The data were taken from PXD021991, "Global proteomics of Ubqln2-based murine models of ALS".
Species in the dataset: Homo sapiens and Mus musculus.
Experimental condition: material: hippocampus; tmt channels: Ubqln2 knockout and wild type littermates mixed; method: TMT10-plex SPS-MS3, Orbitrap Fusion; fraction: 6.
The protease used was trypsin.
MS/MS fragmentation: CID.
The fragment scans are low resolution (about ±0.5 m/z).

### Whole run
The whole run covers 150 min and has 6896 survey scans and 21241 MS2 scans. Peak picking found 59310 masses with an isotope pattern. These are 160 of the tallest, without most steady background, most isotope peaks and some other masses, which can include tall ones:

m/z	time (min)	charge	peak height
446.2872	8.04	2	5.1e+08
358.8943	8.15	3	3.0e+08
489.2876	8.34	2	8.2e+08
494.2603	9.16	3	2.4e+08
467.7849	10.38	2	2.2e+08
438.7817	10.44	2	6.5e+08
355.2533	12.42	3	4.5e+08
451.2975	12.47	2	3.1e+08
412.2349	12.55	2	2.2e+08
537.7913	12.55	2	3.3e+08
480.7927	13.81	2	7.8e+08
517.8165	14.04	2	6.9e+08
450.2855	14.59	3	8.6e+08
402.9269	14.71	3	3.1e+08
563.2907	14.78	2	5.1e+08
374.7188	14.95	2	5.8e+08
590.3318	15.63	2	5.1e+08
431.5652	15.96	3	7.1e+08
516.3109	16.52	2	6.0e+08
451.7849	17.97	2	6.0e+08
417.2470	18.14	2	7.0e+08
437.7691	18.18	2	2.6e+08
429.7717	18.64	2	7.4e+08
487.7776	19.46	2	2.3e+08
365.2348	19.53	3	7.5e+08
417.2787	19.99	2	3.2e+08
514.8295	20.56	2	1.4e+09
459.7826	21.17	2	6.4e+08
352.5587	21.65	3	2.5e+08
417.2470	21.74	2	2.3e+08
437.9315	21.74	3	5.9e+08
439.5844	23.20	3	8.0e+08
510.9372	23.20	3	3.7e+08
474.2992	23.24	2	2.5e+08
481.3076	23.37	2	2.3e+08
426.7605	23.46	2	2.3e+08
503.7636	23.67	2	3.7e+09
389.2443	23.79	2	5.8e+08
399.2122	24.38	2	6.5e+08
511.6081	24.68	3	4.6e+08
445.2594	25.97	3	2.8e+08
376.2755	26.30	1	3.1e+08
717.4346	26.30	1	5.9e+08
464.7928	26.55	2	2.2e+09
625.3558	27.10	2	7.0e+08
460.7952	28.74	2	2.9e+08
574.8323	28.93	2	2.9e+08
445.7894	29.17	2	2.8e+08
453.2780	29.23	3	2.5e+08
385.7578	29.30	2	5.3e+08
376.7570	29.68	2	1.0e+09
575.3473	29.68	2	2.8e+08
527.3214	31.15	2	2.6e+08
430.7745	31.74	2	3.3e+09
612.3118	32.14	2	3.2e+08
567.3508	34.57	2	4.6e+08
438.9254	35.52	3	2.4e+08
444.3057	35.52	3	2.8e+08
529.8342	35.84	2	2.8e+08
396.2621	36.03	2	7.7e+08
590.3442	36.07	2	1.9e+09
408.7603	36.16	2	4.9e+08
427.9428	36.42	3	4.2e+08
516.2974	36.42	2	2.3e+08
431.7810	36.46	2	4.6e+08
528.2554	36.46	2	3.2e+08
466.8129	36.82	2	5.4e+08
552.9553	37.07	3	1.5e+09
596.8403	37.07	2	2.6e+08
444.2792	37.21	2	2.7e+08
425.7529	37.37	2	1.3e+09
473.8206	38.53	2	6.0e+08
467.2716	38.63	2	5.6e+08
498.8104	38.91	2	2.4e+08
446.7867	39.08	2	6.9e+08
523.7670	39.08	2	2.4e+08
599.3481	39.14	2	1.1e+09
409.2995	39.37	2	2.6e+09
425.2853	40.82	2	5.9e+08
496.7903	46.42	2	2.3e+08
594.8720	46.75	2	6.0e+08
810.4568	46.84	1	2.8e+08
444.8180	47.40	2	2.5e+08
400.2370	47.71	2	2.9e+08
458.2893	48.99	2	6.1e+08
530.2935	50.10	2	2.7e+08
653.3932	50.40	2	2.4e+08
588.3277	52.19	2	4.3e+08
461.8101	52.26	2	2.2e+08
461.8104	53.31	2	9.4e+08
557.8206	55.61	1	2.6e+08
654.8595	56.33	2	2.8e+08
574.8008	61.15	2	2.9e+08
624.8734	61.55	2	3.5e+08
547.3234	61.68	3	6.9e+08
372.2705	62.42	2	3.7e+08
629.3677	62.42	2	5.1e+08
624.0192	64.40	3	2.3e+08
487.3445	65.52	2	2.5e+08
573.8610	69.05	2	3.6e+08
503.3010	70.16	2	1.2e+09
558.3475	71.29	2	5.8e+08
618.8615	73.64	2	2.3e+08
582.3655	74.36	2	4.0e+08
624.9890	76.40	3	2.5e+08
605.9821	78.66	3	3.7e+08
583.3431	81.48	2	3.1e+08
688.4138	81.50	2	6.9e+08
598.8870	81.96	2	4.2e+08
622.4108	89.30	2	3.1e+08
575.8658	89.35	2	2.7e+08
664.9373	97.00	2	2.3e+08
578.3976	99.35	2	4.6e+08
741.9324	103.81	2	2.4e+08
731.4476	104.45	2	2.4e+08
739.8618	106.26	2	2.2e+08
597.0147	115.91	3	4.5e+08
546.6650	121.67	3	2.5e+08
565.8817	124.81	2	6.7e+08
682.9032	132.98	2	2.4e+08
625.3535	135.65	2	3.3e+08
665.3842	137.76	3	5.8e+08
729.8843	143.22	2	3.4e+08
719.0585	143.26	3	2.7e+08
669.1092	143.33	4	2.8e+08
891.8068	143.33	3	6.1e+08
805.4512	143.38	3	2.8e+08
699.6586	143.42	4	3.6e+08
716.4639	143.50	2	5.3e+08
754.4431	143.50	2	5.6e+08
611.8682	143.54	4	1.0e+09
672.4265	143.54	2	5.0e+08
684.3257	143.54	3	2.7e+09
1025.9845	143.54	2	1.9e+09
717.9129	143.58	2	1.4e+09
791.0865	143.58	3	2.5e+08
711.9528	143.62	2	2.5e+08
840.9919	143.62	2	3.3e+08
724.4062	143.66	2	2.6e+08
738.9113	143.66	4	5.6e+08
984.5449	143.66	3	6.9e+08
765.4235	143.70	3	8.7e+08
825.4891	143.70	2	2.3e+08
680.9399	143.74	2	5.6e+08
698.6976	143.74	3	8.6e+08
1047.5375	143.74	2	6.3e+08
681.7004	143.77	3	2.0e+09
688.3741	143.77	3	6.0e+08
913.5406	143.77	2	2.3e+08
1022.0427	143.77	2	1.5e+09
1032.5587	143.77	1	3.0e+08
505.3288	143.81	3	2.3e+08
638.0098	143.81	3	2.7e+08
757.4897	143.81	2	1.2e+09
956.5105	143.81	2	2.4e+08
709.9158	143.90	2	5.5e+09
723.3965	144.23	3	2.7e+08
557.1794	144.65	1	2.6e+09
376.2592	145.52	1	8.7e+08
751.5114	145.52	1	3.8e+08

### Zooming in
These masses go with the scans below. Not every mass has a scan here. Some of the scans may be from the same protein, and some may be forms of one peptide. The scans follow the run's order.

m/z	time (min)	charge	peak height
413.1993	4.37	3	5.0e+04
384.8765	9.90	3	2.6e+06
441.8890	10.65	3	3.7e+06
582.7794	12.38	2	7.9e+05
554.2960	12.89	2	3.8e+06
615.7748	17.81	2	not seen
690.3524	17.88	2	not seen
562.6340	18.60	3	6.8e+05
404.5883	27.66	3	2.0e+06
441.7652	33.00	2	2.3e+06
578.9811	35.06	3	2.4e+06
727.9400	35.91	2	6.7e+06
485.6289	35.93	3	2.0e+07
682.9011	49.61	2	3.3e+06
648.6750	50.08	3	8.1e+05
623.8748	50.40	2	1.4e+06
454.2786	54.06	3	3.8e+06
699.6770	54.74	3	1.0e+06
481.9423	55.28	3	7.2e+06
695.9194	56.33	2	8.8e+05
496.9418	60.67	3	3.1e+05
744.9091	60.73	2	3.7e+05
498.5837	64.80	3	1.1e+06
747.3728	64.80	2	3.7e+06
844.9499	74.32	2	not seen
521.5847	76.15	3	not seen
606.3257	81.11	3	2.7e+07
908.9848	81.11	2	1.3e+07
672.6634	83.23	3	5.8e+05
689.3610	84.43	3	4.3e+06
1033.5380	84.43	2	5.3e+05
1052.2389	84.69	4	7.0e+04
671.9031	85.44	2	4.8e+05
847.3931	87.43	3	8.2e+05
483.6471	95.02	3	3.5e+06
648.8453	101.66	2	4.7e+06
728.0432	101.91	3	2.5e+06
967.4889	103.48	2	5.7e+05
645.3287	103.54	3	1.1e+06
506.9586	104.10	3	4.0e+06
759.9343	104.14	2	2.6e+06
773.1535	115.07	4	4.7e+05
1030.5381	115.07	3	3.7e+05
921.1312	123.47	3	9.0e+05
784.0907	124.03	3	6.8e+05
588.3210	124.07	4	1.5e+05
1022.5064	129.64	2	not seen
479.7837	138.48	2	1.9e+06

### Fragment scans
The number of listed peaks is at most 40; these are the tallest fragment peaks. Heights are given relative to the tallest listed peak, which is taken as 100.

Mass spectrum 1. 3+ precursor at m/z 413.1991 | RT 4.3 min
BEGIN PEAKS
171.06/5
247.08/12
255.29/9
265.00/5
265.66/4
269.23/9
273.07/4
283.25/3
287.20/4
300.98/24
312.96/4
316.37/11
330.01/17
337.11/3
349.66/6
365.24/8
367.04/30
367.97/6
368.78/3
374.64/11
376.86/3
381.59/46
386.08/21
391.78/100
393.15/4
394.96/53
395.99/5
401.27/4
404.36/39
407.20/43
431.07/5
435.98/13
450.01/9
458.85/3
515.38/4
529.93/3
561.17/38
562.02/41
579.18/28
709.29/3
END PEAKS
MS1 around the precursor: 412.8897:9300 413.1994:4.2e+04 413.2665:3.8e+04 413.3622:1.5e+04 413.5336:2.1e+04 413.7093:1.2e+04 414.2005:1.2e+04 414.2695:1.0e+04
Likeliest peptide: [TMT6plex]-HYEEQM[Oxidation]R (90%)
Peak labels: {"b2++": 265.66, "b3++": 330.01, "b1": 367.04, "b1 M+1": 367.97, "b4-H2O++ or b4-NH3++": 386.08, "b4++": 394.96, "precursor-H2O+++": 407.20, "y6++": 435.98, "y3": 450.01, "b5++": 458.85, "y4": 579.18}

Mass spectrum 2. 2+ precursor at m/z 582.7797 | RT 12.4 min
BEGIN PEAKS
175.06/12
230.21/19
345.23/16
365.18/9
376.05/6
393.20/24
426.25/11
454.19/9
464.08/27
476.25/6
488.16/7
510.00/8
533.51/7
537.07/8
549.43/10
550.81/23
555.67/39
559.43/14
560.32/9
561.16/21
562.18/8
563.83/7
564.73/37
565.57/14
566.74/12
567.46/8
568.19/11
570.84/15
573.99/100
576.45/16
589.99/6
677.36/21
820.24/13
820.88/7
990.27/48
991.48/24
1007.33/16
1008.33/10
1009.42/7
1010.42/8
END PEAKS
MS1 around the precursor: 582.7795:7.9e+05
Likeliest peptide: [TMT6plex]-DMNSPTDR (95%)
Peak labels: {"y1": 175.06, "b1": 345.23, "b2": 476.25, "y4": 488.16, "precursor-H2O++": 573.99, "b3": 589.99, "b4": 677.36, "y7": 820.24, "b7": 990.27}

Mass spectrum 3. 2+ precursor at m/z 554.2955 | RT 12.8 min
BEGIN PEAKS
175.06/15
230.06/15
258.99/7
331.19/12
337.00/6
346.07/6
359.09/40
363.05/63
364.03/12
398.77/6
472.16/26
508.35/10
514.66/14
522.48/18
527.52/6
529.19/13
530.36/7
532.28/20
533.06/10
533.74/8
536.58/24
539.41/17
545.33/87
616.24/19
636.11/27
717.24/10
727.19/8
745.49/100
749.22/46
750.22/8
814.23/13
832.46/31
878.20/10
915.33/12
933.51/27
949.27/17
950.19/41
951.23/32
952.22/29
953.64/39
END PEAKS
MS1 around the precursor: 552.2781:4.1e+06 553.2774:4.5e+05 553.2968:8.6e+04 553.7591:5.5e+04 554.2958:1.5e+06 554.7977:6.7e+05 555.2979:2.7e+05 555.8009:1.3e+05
Likeliest peptide: [TMT6plex]-ELGSESTR (99%)
Peak labels: {"y1": 175.06, "y2-NH3": 258.99, "a1": 331.19, "y3-NH3": 346.07, "b1": 359.09, "y3": 363.05, "y3 M+1": 364.03, "b2": 472.16, "b3": 529.19, "precursor-H2O++": 545.33, "b4": 616.24, "y6": 636.11, "a5": 717.24, "b5-H2O": 727.19, "y7": 749.22, "y7 M+1": 750.22, "b6-H2O": 814.23, "b6": 832.46, "b7-H2O": 915.33, "b7": 933.51}

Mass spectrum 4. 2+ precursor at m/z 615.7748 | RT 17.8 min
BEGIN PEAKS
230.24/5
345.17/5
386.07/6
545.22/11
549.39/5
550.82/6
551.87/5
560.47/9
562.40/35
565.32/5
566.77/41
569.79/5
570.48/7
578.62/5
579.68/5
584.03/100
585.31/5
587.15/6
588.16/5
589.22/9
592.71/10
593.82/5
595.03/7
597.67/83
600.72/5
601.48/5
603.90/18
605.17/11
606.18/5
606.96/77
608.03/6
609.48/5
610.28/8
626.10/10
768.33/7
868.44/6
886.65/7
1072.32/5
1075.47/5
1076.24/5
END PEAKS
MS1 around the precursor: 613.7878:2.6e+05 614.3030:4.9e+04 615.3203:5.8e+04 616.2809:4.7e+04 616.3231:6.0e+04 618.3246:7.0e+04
Likeliest peptide: not identified

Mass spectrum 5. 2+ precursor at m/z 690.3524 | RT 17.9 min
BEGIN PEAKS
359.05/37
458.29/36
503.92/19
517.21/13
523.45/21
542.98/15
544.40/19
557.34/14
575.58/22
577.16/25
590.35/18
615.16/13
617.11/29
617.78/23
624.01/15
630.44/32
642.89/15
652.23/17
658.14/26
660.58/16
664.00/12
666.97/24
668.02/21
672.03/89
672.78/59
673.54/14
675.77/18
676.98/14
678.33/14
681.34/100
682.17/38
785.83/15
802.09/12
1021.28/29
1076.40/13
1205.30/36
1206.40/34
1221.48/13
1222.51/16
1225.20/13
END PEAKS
Likeliest peptide: [TMT6plex]-EASSLSANTDR (50%); or another sequence or form (50%)
Peak labels: {"b1": 359.05, "b3": 517.21, "precursor-H2O++": 681.34, "y10": 1021.28, "b10": 1205.30, "b10 M+1": 1206.40}

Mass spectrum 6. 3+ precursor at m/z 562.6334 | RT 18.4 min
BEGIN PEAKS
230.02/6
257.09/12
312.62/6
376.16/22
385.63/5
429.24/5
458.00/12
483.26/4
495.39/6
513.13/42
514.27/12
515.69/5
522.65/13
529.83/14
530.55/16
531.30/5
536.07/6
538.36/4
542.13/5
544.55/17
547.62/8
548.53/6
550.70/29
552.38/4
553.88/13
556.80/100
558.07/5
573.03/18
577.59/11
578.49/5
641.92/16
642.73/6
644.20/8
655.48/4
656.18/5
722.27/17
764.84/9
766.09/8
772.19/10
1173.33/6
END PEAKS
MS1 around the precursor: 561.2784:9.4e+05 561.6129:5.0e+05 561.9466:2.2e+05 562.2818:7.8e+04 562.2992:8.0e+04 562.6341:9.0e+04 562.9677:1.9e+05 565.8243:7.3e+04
Likeliest peptide: [TMT6plex]-VEDAQGNTEHK[TMT6plex] (99%)
Peak labels: {"y2++": 257.09, "y1": 376.16, "y5++": 429.24, "b2": 458.00, "y2": 513.13, "y2 M+1": 514.27, "b8++": 522.65, "b3": 573.03, "y3": 641.92, "y3 M+1": 642.73, "b4": 644.20, "b10++": 655.48, "b5": 772.19, "b9": 1173.33}

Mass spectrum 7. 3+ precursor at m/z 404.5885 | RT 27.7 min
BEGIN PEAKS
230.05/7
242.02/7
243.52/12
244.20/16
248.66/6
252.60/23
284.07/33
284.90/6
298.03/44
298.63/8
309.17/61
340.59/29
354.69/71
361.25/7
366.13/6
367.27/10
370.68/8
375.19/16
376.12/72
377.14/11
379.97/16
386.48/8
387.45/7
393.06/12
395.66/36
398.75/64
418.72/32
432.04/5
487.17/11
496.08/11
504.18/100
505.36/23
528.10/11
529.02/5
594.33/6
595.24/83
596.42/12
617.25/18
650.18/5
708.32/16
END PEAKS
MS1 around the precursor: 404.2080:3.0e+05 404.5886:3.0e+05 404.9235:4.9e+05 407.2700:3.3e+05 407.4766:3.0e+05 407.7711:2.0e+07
Likeliest peptide: [TMT6plex]-GPPNIAGK[TMT6plex] (90%)
Peak labels: {"y3++": 252.60, "b4++": 298.03, "y4++": 309.17, "b5++": 354.69, "y1": 376.12, "y1 M+1": 377.14, "precursor-H2O+++": 398.75, "b7++": 418.72, "y3-NH3": 487.17, "y3": 504.18, "y3 M+1": 505.36, "b4": 595.24, "b4 M+1": 596.42, "y4": 617.25, "b5": 708.32}

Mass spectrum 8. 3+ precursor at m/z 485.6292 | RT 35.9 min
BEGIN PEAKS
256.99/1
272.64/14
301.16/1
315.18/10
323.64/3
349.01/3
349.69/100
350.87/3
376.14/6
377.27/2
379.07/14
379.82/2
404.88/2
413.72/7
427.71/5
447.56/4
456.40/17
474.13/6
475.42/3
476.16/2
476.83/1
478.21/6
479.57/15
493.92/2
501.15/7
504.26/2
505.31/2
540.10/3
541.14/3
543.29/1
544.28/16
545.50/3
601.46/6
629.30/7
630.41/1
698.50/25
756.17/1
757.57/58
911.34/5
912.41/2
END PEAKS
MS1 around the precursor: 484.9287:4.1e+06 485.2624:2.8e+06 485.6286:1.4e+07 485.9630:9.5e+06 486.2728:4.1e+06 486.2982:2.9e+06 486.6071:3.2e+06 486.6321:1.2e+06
Likeliest peptide: [TMT6plex]-ATVQQPGPAK[TMT6plex] (99%)
Peak labels: {"y3++": 272.64, "b4++": 315.18, "y5++": 349.69, "y1": 376.14, "y1 M+1": 377.27, "b5++": 379.07, "y6++": 413.72, "b6++": 427.71, "b7++": 456.40, "precursor-H2O+++": 479.57, "b3": 501.15, "y3": 544.28, "y4": 601.46, "b4": 629.30, "b4 M+1": 630.41, "y5": 698.50, "b5": 757.57, "b7": 911.34, "b7 M+1": 912.41}

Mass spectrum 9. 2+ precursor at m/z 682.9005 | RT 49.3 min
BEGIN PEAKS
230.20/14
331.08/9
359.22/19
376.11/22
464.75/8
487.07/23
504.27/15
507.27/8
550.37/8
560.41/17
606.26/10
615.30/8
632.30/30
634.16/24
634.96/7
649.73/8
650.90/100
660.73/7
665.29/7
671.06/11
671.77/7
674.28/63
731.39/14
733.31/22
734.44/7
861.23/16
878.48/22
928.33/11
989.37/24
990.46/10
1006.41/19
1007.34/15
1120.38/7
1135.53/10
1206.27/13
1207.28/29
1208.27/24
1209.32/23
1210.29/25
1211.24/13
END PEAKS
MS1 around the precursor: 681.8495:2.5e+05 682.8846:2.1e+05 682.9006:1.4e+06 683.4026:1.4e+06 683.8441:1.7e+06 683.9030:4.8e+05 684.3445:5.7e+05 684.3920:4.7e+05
Likeliest peptide: [TMT6plex]-EQFVQQK[TMT6plex] (99%)
Peak labels: {"a1": 331.08, "b1 or y1-NH3": 359.22, "y1": 376.11, "b2": 487.07, "y2": 504.27, "a3": 606.26, "y3-NH3": 615.30, "y3": 632.30, "b3": 634.16, "b3 M+1": 634.96, "y4": 731.39, "b4": 733.31, "b4 M+1": 734.44, "b5": 861.23, "y5": 878.48, "b6": 989.37, "b6 M+1": 990.46, "y6": 1006.41, "y6 M+1": 1007.34}

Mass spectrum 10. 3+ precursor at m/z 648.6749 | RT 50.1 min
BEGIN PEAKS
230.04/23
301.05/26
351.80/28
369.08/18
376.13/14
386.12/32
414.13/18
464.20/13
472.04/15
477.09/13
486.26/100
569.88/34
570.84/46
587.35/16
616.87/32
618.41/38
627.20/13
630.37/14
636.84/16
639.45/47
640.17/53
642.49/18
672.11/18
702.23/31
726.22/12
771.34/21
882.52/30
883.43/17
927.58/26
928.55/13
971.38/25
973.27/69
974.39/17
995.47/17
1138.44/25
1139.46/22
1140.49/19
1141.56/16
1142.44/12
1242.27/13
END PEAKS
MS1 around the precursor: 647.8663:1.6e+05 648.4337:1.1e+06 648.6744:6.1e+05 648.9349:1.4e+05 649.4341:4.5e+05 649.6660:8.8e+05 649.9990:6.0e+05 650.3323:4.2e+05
Likeliest peptide: [TMT6plex]-DGGAAAVSDPGDPTQK[TMT6plex] (90%)
Peak labels: {"b3++": 230.04, "b5++": 301.05, "y4++": 351.80, "y1": 376.13, "b7++": 386.12, "y7++ or y2-H2O": 486.26, "y9++": 587.35, "y10++": 636.84, "precursor-H2O+++": 642.49, "b6 or y11++": 672.11, "y4": 702.23, "b7": 771.34, "y7": 971.38, "b9": 973.27, "b9 M+1": 974.39, "b12": 1242.27}

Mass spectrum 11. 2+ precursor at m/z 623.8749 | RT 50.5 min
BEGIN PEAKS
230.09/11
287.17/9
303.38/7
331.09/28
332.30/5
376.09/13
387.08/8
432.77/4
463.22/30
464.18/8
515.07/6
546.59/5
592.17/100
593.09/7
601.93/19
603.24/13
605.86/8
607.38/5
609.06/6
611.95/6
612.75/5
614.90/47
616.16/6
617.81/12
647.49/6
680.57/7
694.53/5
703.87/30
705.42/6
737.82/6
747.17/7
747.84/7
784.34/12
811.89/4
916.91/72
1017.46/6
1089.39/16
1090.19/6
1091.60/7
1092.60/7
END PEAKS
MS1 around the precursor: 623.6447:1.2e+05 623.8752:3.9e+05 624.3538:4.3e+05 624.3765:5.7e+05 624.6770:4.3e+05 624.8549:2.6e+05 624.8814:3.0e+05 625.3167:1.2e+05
Likeliest peptide: [TMT6plex]-TPNLESK[TMT6plex] (95%)
Peak labels: {"b1": 331.09, "y1": 376.09, "y2": 463.22, "y2 M+1": 464.18, "y3": 592.17, "y3 M+1": 593.09, "precursor-H2O++": 614.90, "y4": 705.42, "b5": 784.34}

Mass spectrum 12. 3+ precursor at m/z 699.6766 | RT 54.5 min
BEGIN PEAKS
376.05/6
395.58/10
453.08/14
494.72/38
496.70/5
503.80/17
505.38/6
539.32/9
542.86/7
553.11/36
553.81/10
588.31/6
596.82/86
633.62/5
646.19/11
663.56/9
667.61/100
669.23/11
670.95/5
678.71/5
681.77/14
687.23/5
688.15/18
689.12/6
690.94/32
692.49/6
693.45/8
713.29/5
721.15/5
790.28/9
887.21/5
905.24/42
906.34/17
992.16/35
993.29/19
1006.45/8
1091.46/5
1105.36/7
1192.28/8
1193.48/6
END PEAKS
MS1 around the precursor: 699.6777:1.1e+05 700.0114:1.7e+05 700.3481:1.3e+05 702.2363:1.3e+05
Likeliest peptide: [TMT6plex]-SSTSVVSEVSPSSETDNR (90%)
Peak labels: {"a2": 376.05, "b6++ or y7-H2O++": 395.58, "y8++": 453.08, "y9++": 496.70, "b8++": 503.80, "b9++": 553.11, "b10++": 596.82, "b5": 690.94, "precursor-H2O+++": 693.45, "y6": 721.15, "b6": 790.28, "y8-H2O": 887.21, "y8": 905.24, "y8 M+1": 906.34, "y9": 992.16, "y9 M+1": 993.29, "b8": 1006.45, "y10": 1091.46, "b9": 1105.36, "b10": 1192.28, "b10 M+1": 1193.48}

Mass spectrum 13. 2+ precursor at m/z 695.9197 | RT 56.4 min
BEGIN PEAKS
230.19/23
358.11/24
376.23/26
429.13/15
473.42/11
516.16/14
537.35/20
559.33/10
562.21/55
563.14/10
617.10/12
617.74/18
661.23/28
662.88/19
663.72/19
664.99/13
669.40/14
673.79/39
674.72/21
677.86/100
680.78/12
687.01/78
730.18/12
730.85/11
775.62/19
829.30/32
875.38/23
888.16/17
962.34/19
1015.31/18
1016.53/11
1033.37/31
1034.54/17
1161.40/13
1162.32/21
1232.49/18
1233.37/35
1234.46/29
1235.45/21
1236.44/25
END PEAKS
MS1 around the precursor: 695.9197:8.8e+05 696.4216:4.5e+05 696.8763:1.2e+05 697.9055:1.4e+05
Likeliest peptide: [TMT6plex]-QASTLVGEK[TMT6plex] (99%)
Peak labels: {"b1": 358.11, "y1": 376.23, "b2": 429.13, "b3": 516.16, "y3": 562.21, "y3 M+1": 563.14, "b4": 617.10, "y4": 661.23, "precursor-H2O++": 687.01, "b5": 730.18, "b6": 829.30, "y6": 875.38, "y7": 962.34, "b8": 1015.31, "y8": 1033.37, "y8 M+1": 1034.54}

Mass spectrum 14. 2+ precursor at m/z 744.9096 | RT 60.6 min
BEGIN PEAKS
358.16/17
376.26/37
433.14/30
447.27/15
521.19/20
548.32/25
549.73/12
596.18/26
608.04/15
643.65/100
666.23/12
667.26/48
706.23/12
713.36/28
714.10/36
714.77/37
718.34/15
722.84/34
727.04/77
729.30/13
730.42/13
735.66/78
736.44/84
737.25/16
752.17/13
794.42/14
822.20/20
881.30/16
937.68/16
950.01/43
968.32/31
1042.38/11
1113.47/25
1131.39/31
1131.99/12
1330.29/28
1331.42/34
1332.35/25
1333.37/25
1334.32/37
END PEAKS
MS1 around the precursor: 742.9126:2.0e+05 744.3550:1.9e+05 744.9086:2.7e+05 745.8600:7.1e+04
Likeliest peptide: [TMT6plex]-QYSEGFTAK[TMT6plex] (99%)
Peak labels: {"b1": 358.16, "y1": 376.26, "y2": 447.27, "b2": 521.19, "y3": 548.32, "precursor-H2O++": 735.66, "b5": 794.42, "y6": 881.30, "y7": 968.32, "b7": 1042.38, "b8": 1113.47, "y8": 1131.39}

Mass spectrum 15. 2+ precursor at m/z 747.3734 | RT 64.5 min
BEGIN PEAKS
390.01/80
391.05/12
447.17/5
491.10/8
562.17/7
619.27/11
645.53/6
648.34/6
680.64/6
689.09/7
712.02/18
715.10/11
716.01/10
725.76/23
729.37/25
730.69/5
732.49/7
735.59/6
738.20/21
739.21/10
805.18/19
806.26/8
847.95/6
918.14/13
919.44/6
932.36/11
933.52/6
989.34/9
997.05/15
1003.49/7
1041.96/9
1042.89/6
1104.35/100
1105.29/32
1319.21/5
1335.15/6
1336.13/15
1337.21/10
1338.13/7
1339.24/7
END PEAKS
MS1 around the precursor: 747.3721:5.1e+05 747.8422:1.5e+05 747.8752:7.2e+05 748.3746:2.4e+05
Likeliest peptide: [TMT6plex]-C[Carbamidomethyl]TAGWLADGSAR (99%)
Peak labels: {"y4 or b1": 390.01, "b2": 491.10, "b3": 562.17, "b4": 619.27, "y7": 689.09, "precursor-H2O++": 738.20, "b5": 805.18, "b5 M+1": 806.26, "y9": 932.36, "y9 M+1": 933.52, "b7": 989.34, "y11": 1104.35, "y11 M+1": 1105.29}

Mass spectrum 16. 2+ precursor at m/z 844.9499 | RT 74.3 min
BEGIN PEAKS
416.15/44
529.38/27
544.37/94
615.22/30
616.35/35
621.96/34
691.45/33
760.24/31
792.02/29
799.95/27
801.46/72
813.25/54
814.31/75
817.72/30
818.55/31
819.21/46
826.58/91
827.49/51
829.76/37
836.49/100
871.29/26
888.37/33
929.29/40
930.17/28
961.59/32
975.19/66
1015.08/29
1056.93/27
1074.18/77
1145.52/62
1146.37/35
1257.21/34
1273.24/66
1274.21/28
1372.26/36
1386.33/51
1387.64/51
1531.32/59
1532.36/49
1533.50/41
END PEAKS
Likeliest peptide: [TMT6plex]-SVQAWQQTVEQR (99%)
Peak labels: {"b2": 416.15, "b4": 615.22, "y6": 760.24, "precursor-NH3++": 836.49, "y7-NH3": 871.29, "y7": 888.37, "b6": 929.29, "b6 M+1": 930.17, "y8": 1074.18, "y9": 1145.52, "y9 M+1": 1146.37, "y10": 1273.24, "y10 M+1": 1274.21, "y11": 1372.26, "b10": 1386.33}

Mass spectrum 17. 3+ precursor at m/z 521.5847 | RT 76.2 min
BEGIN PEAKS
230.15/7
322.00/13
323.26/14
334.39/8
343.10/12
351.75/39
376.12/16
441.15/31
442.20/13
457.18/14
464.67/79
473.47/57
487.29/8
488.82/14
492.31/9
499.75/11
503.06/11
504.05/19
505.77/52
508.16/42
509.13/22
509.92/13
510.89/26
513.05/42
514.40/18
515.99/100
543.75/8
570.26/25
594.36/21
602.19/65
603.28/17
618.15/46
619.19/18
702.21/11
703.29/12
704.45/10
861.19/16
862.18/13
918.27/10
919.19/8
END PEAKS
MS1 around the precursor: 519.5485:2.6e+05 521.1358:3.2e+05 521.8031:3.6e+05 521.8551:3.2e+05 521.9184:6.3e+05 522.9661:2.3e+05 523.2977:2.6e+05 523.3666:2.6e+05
Likeliest peptide: [TMT6plex]-IC[Carbamidomethyl]DQDGHWFR (98%)
Peak labels: {"y2": 322.00, "y4++": 323.26, "b1": 343.10, "y5++": 351.75, "y7++": 473.47, "b2": 503.06, "y3": 508.16, "b3": 618.15, "b3 M+1": 619.19, "y5": 702.21, "b5": 861.19, "b6": 918.27}

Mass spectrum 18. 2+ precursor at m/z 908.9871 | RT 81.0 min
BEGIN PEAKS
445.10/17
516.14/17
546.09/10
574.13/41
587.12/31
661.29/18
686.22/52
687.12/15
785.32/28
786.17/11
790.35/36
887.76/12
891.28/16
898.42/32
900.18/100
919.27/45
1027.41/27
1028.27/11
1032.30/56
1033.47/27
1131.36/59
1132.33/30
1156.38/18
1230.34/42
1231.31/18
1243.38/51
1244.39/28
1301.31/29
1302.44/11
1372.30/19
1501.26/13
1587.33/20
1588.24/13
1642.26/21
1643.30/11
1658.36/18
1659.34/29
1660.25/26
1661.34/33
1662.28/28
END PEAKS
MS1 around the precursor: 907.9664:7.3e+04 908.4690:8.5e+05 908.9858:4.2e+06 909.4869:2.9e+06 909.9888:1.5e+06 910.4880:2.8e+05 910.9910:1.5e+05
Likeliest peptide: [TMT6plex]-SQESEELVVAGGGGLR (99%)
Peak labels: {"b2": 445.10, "y6": 516.14, "a3": 546.09, "b3": 574.13, "y7": 587.12, "b4": 661.29, "y8": 686.22, "y8 M+1": 687.12, "y9": 785.32, "y9 M+1": 786.17, "b5": 790.35, "a6": 891.28, "y10": 898.42, "precursor-H2O++": 900.18, "b6": 919.27, "y11": 1027.41, "y11 M+1": 1028.27, "b7": 1032.30, "b7 M+1": 1033.47, "b8": 1131.36, "b8 M+1": 1132.33, "y12": 1156.38, "b9": 1230.34, "b9 M+1": 1231.31, "y13": 1243.38, "y13 M+1": 1244.39}

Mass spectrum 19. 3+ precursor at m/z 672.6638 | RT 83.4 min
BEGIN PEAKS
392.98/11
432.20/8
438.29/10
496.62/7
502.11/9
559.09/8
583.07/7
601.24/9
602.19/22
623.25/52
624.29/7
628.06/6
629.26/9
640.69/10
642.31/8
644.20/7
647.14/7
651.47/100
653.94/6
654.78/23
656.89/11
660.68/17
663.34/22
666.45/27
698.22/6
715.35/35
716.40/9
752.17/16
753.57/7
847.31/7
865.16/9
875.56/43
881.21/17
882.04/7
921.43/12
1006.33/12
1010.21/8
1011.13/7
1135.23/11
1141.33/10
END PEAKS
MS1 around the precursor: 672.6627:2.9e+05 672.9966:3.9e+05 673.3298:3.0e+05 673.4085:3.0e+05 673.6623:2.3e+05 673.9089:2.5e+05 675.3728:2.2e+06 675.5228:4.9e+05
Likeliest peptide: [TMT6plex]-GVSEIC[Carbamidomethyl]MEEEPTHLR (99%)
Peak labels: {"y7-H2O++": 432.20, "b6++": 438.29, "y8-H2O++": 496.62, "b8-H2O++": 559.09, "b4": 602.19, "y5": 623.25, "y5 M+1": 624.29, "y10-H2O++": 642.31, "y10++": 651.47, "b5": 715.35, "b5 M+1": 716.40, "y6": 752.17, "a6": 847.31, "y14++ or b13++": 865.16, "b6": 875.56, "y7": 881.21, "y7 M+1": 882.04, "b14++": 921.43, "b7": 1006.33, "y8": 1010.21, "b8": 1135.23, "y9": 1141.33}

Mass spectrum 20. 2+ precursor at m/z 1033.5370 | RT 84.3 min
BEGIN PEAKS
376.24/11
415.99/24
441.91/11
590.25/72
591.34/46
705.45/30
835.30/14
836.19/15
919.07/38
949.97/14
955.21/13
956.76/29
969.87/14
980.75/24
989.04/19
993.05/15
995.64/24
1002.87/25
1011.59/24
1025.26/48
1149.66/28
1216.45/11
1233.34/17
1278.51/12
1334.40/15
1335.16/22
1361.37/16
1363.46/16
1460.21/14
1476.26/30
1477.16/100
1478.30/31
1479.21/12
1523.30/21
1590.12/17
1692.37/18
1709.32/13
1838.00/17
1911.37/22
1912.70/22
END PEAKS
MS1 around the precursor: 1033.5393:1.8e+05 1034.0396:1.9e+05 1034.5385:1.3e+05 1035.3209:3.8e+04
Likeliest peptide: [TMT6plex]-GEQSTGENSLEDLTK[TMT6plex] (90%)
Peak labels: {"y1": 376.24, "b2": 415.99, "y3": 590.25, "y4": 705.45, "y10": 1334.40, "b11": 1361.37}

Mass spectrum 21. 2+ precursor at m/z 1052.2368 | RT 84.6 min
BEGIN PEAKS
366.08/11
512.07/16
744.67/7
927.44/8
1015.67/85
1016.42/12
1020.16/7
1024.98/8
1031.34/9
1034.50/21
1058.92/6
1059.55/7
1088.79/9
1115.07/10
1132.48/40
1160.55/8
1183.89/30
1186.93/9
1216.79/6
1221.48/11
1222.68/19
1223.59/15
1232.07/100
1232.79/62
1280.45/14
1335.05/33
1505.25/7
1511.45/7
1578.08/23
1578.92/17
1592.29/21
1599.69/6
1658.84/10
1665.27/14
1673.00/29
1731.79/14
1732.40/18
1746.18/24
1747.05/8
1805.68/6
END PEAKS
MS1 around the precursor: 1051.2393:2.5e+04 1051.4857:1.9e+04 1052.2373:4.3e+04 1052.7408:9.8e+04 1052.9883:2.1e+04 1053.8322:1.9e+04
Likeliest peptide: no peptide assigned

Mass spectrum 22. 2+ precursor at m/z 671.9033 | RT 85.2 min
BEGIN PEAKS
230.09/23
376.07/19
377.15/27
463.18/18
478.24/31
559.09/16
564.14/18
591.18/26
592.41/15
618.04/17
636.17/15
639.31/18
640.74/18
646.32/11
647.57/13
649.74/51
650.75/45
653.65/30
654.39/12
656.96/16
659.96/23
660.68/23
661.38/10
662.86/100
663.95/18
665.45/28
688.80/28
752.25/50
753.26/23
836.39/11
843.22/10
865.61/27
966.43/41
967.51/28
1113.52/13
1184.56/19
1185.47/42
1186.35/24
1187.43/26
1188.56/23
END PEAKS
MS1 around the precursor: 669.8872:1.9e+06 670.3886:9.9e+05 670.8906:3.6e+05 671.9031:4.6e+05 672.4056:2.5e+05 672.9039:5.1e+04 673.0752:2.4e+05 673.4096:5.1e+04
Likeliest peptide: [TMT6plex]-FTISTTSK[TMT6plex] (99%)
Peak labels: {"y1": 376.07, "b1": 377.15, "y2": 463.18, "b2": 478.24, "y3": 564.14, "b3": 591.18, "precursor-H2O++": 662.86, "y4": 665.45, "y5": 752.25, "y5 M+1": 753.26, "y6": 865.61, "y7": 966.43}

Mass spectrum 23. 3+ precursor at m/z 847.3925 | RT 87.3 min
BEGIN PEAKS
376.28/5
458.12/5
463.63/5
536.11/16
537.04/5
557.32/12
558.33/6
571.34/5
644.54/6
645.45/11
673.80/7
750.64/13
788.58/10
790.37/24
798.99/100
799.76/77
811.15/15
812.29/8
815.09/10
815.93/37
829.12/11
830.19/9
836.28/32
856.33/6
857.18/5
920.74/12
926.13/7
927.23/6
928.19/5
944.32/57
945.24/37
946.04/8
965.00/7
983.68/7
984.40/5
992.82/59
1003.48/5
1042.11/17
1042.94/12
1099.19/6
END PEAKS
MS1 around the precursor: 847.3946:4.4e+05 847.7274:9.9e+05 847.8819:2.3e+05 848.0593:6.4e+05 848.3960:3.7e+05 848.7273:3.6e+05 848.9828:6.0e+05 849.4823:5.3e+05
Likeliest peptide: TELNVGSQDPPNFNTC[Carbamidomethyl]TEC[Carbamidomethyl]K[TMT6plex] (99%)
Peak labels: {"y1": 376.28, "b4": 458.12, "y5++": 463.63, "y2": 536.11, "y2 M+1": 537.04, "b5": 557.32, "b5 M+1": 558.33, "y7++": 571.34, "y8++": 644.54, "y10++": 750.64, "y11++": 798.99, "b8-H2O": 811.15, "b8": 829.12, "y12++": 856.33, "y13++": 920.74, "b9": 944.32, "b9 M+1": 945.24, "y15++": 992.82, "y16++": 1042.11}

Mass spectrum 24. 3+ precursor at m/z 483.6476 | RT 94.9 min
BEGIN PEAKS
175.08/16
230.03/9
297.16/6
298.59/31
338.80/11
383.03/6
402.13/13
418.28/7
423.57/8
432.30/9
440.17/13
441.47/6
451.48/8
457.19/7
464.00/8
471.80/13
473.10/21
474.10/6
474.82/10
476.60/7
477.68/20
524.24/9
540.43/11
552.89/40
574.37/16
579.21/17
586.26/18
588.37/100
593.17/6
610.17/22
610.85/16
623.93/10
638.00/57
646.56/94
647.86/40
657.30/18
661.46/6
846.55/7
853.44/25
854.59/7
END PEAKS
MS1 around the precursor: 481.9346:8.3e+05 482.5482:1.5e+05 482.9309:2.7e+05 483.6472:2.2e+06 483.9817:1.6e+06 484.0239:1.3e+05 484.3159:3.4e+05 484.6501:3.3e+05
Likeliest peptide: [TMT6plex]-PLRPVALAGAVR (99%)
Peak labels: {"y1": 175.08, "b3++": 298.59, "y4": 402.13, "y9-H2O++": 418.28, "b6++": 432.30, "b2": 440.17, "y5": 473.10, "y5 M+1": 474.10, "precursor-H2O+++": 477.68, "b8++": 524.24, "b9++": 552.89, "b3-NH3 or b10-H2O++": 579.21, "y6": 586.26, "b10++": 588.37, "b11++": 638.00, "y7": 657.30, "y9": 853.44, "y9 M+1": 854.59}

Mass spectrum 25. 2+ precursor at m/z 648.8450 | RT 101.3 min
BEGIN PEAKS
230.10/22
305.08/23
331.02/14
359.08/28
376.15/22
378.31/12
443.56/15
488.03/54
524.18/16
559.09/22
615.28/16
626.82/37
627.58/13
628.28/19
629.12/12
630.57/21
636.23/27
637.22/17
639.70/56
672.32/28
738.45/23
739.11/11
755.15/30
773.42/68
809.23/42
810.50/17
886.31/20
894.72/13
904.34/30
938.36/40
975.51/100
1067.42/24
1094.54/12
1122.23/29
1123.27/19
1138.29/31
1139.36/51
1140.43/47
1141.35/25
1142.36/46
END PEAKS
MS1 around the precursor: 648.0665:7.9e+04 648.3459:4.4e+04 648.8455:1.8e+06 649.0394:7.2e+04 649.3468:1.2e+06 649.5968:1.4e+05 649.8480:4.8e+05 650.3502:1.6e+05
Likeliest peptide: [TMT6plex]-EEALTMAFR (99%)
Peak labels: {"y2-NH3": 305.08, "a1": 331.02, "b1": 359.08, "y3-NH3": 376.15, "b2": 488.03, "y4": 524.18, "b3": 559.09, "precursor-H2O++": 639.70, "b4": 672.32, "y6": 738.45, "b5": 773.42, "y7": 809.23, "b6-H2O": 886.31, "b6": 904.34, "y8": 938.36, "b7": 975.51, "b8": 1122.23, "b8 M+1": 1123.27}

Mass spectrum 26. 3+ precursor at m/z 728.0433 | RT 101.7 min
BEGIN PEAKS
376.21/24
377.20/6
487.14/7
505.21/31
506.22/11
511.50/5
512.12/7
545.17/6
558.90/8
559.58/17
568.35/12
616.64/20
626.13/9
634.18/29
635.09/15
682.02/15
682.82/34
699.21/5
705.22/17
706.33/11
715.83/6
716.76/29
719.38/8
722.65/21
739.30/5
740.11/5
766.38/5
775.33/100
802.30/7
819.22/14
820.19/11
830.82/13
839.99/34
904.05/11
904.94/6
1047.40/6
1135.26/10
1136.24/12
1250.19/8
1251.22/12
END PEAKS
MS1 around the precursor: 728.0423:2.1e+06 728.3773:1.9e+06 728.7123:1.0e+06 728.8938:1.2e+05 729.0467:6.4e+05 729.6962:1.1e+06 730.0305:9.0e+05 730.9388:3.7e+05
Likeliest peptide: [TMT6plex]-DSLSSSDTLDLNAEEK[TMT6plex] (99%)
Peak labels: {"y1": 376.21, "y1 M+1": 377.20, "y2-H2O": 487.14, "y2": 505.21, "y2 M+1": 506.22, "b8++": 511.50, "b3": 545.17, "b9++": 568.35, "b10-H2O++": 616.64, "b10++": 626.13, "y3": 634.18, "y3 M+1": 635.09, "b11++": 682.82, "y4": 705.22, "b5": 719.38, "b12++": 739.30, "b13++": 775.33, "y5-NH3": 802.30, "y5 or y13++": 819.22, "b15++": 904.05, "y7": 1047.40, "b9": 1135.26}

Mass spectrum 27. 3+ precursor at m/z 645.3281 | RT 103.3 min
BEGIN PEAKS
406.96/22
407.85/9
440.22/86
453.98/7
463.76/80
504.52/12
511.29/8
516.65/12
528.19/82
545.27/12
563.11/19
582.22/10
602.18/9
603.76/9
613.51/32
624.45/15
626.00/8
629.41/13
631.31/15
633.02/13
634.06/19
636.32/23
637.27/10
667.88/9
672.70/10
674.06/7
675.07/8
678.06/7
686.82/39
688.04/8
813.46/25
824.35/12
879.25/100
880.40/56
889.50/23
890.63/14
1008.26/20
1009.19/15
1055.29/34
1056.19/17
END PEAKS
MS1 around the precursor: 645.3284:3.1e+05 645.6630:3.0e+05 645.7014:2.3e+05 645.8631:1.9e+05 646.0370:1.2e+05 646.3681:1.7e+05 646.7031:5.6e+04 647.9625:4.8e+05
Likeliest peptide: [TMT6plex]-SVEGPGGLEPSLDEYR (90%)
Peak labels: {"y7++": 440.22, "b8++": 463.76, "y8++": 504.52, "b9++": 528.19, "b3": 545.27, "y4": 582.22, "b4": 602.18, "b12-H2O++": 667.88, "y5-NH3": 678.06, "b7": 813.46, "y7": 879.25, "y8": 1008.26, "y8 M+1": 1009.19, "b9": 1055.29, "b9 M+1": 1056.19}

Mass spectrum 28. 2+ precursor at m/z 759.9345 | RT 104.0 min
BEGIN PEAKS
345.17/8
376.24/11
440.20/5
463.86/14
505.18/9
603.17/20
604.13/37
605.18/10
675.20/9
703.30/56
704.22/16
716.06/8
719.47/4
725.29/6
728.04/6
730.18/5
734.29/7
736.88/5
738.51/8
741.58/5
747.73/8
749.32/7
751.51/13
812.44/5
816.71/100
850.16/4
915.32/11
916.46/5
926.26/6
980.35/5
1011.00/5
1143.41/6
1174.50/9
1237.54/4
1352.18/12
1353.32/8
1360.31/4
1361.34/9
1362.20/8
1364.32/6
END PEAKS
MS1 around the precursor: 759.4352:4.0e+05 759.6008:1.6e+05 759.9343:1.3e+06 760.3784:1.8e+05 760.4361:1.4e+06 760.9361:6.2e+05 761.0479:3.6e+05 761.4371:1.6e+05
Likeliest peptide: [TMT6plex]-DMQVPTIEK[TMT6plex] (99%)
Peak labels: {"b1": 345.17, "y1": 376.24, "y2": 505.18, "b3": 604.13, "b3 M+1": 605.18, "a4": 675.20, "b4": 703.30, "b4 M+1": 704.22, "y4": 719.47, "y5": 816.71, "y6": 915.32, "y6 M+1": 916.46, "b8": 1143.41, "y8": 1174.50}

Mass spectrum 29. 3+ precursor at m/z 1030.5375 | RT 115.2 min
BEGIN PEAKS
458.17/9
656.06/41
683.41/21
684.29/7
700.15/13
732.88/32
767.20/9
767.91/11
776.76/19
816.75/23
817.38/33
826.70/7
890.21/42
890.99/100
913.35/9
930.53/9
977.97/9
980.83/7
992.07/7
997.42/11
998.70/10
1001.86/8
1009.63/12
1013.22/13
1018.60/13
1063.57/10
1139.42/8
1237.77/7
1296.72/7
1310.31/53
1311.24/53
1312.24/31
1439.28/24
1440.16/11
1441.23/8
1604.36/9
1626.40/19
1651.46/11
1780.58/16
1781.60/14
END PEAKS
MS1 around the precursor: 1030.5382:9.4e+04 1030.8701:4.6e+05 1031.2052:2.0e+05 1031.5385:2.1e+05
Likeliest peptide: [TMT6plex]-LRPAEGQPSSLVSVEPGQGGTITTC[Carbamidomethyl]YR (90%)
Peak labels: {"y12++": 656.06, "b11++": 683.41, "y5": 700.15, "b12++": 732.88, "b13-H2O++": 767.20, "b13++": 776.76, "b14-H2O++": 816.75, "b15++": 890.99, "y19-H2O++": 997.42, "b21++ or y10-NH3": 1139.42, "b24++": 1296.72, "y12": 1310.31, "y12 M+1": 1311.24, "y13": 1439.28, "y13 M+1": 1440.16}

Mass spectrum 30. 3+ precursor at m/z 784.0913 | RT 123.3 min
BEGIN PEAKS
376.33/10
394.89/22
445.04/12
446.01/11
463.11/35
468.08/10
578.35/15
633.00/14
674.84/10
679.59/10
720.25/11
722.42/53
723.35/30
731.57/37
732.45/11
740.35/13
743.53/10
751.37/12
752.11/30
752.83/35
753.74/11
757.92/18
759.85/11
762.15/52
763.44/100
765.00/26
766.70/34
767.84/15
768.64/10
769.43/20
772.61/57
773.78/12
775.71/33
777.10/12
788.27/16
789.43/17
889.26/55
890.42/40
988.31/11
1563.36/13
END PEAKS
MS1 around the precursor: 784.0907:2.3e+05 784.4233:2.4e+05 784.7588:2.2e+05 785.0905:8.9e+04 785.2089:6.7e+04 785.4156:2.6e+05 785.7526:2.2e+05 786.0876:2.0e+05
Likeliest peptide: [TMT6plex]-TSQSFPPTGDTITPLDSK[TMT6plex] (90%)
Peak labels: {"y1": 376.33, "y5++": 394.89, "y2-H2O or y6++": 445.04, "y2": 463.11, "y3": 578.35, "b4": 633.00, "b11++": 674.84, "b12-H2O++": 722.42, "b12++": 731.57, "b5-H2O": 762.15, "b13-H2O++": 772.61, "y13-H2O++ or y13-NH3++": 777.10, "y5": 788.27, "y6": 889.26, "y6 M+1": 890.42, "b17++": 988.31}

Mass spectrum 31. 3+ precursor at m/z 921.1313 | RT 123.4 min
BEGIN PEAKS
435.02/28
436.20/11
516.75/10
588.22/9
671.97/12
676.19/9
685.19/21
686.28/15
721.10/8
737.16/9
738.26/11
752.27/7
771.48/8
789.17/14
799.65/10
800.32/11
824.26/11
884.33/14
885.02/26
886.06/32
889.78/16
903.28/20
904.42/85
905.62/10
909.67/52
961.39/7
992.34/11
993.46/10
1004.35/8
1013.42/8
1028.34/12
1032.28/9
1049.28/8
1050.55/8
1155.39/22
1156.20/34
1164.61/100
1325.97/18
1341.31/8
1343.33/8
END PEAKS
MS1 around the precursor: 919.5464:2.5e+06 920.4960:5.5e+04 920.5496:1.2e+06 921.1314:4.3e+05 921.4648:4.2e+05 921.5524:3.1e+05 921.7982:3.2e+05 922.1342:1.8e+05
Likeliest peptide: [TMT6plex]-DQLVTQLQWQENGPASSNTPYR (90%)
Peak labels: {"y3": 435.02, "y3 M+1": 436.20, "b4": 685.19, "y6": 737.16, "b11++": 800.32, "y7": 824.26, "y9": 992.34, "b16++": 1013.42, "y10-NH3": 1032.28, "y10": 1049.28, "b8": 1155.39}

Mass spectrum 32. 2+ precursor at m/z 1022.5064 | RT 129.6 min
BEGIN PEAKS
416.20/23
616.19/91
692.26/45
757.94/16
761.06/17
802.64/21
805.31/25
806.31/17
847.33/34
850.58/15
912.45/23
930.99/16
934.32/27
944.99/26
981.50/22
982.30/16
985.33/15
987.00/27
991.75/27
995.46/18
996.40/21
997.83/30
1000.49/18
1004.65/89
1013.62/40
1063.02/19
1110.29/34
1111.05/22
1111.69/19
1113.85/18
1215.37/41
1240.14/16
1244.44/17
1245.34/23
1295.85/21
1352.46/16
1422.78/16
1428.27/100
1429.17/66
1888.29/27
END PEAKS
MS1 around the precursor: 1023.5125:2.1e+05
Likeliest peptide: [TMT6plex]-GEFELEESYDGGTILR (90%)
Peak labels: {"b2": 416.20, "y6": 616.19, "b4": 692.26, "b5": 805.31, "b6": 934.32, "y9": 981.50, "y9 M+1": 982.30, "precursor-H2O++": 1013.62, "y10": 1110.29, "y12": 1352.46, "b10": 1428.27, "b10 M+1": 1429.17}

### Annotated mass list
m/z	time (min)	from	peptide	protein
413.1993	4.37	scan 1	[TMT6plex]-HYEEQM[Oxidation]R	Tnik
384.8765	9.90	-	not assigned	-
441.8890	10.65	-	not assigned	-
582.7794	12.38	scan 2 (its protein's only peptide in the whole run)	[TMT6plex]-DMNSPTDR	SRGAP1 (rests on one peptide)
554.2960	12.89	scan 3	[TMT6plex]-ELGSESTR	Mical3
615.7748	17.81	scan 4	not assigned	-
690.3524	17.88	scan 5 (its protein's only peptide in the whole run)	[TMT6plex]-EASSLSANTDR (uncertain)	Fam135a, if the peptide is right (rests on one peptide)
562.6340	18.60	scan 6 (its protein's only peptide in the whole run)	[TMT6plex]-VEDAQGNTEHK[TMT6plex]	Plekhm3 (rests on one peptide)
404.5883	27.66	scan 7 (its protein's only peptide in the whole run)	[TMT6plex]-GPPNIAGK[TMT6plex]	Rp1 (rests on one peptide)
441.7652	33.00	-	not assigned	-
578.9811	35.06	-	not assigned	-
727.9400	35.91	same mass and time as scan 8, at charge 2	[TMT6plex]-ATVQQPGPAK[TMT6plex]	Pclo
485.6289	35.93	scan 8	[TMT6plex]-ATVQQPGPAK[TMT6plex]	Pclo
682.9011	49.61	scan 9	[TMT6plex]-EQFVQQK[TMT6plex]	Golga3
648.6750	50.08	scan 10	[TMT6plex]-DGGAAAVSDPGDPTQK[TMT6plex]	Kifc2
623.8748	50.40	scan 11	[TMT6plex]-TPNLESK[TMT6plex]	Dop1b
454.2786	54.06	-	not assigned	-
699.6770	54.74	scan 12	[TMT6plex]-SSTSVVSEVSPSSETDNR	Golga3
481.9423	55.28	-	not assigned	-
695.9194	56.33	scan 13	[TMT6plex]-QASTLVGEK[TMT6plex]	Pclo
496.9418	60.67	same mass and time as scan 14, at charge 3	[TMT6plex]-QYSEGFTAK[TMT6plex]	Pclo
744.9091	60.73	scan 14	[TMT6plex]-QYSEGFTAK[TMT6plex]	Pclo
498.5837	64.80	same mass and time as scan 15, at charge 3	[TMT6plex]-C[Carbamidomethyl]TAGWLADGSAR	Hapln4
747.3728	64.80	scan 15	[TMT6plex]-C[Carbamidomethyl]TAGWLADGSAR	Hapln4
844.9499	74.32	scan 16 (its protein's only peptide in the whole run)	[TMT6plex]-SVQAWQQTVEQR	Cep97 (rests on one peptide)
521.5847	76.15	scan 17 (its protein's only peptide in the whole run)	[TMT6plex]-IC[Carbamidomethyl]DQDGHWFR	Calcrl (rests on one peptide)
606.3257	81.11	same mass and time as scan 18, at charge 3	[TMT6plex]-SQESEELVVAGGGGLR	Pclo
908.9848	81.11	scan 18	[TMT6plex]-SQESEELVVAGGGGLR	Pclo
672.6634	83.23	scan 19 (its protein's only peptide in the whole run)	[TMT6plex]-GVSEIC[Carbamidomethyl]MEEEPTHLR	Abca1 (rests on one peptide)
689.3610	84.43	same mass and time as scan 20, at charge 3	[TMT6plex]-GEQSTGENSLEDLTK[TMT6plex]	Asap1
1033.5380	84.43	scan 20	[TMT6plex]-GEQSTGENSLEDLTK[TMT6plex]	Asap1
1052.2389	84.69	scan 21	not assigned	-
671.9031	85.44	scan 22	[TMT6plex]-FTISTTSK[TMT6plex]	Dop1b
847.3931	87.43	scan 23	TELNVGSQDPPNFNTC[Carbamidomethyl]TEC[Carbamidomethyl]K[TMT6plex]	Pclo
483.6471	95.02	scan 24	[TMT6plex]-PLRPVALAGAVR	Hapln4
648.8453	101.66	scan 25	[TMT6plex]-EEALTMAFR	Asap1
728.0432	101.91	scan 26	[TMT6plex]-DSLSSSDTLDLNAEEK[TMT6plex]	Mical3
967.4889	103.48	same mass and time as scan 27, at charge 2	[TMT6plex]-SVEGPGGLEPSLDEYR	Fam171a2
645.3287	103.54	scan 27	[TMT6plex]-SVEGPGGLEPSLDEYR	Fam171a2
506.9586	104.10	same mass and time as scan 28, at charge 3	[TMT6plex]-DMQVPTIEK[TMT6plex]	Pclo
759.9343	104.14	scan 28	[TMT6plex]-DMQVPTIEK[TMT6plex]	Pclo
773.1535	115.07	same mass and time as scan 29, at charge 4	[TMT6plex]-LRPAEGQPSSLVSVEPGQGGTITTC[Carbamidomethyl]YR	Kifc2
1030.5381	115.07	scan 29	[TMT6plex]-LRPAEGQPSSLVSVEPGQGGTITTC[Carbamidomethyl]YR	Kifc2
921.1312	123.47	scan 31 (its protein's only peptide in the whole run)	[TMT6plex]-DQLVTQLQWQENGPASSNTPYR	Preb (rests on one peptide)
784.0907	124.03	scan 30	[TMT6plex]-TSQSFPPTGDTITPLDSK[TMT6plex]	Pclo
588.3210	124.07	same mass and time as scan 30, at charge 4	[TMT6plex]-TSQSFPPTGDTITPLDSK[TMT6plex]	Pclo
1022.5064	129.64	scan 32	[TMT6plex]-GEFELEESYDGGTILR	Fkbp15
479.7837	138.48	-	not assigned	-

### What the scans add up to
- Scans 3 and 26: 2 peptides of [F-actin]-monooxygenase MICAL3 (Mical3, Q8CJ19). These scans cover residues 625-640 and 1635-1642 of its 1993 residues.
- Scans 8, 13, 14, 18, 23, 28 and 30: 7 peptides of Protein piccolo (Pclo, Q9QYX7). These scans cover residues 279-288, 745-762, 1002-1021, 1359-1367, 1585-1600, 3628-3636 and 4794-4802 of its 5068 residues.
- Scans 9 and 12: 2 peptides of Golgin subfamily A member 3 (Golga3, P55937). These scans cover residues 276-293 and 839-845 of its 1487 residues.
- Scans 10 and 29: 2 peptides of Kinesin-like protein KIFC2 (Kifc2, O08672). These scans cover residues 19-34 and 416-442 of its 792 residues.
- Scans 11 and 22: 2 peptides of Protein DOP1B (Dop1b, Q3UHQ6). These scans cover residues 1562-1569 and 1814-1820 of its 2295 residues.
- Scans 15 and 24: 2 peptides of Hyaluronan and proteoglycan link protein 4 (Hapln4, Q80WM4). These scans cover residues 278-289 and 316-327 of its 400 residues.
- Scans 20 and 25: 2 peptides of Arf-GAP with SH3 domain, ANK repeat and PH domain-containing protein 1 (Asap1, Q9QWY8). These scans cover residues 431-454 of its 1147 residues.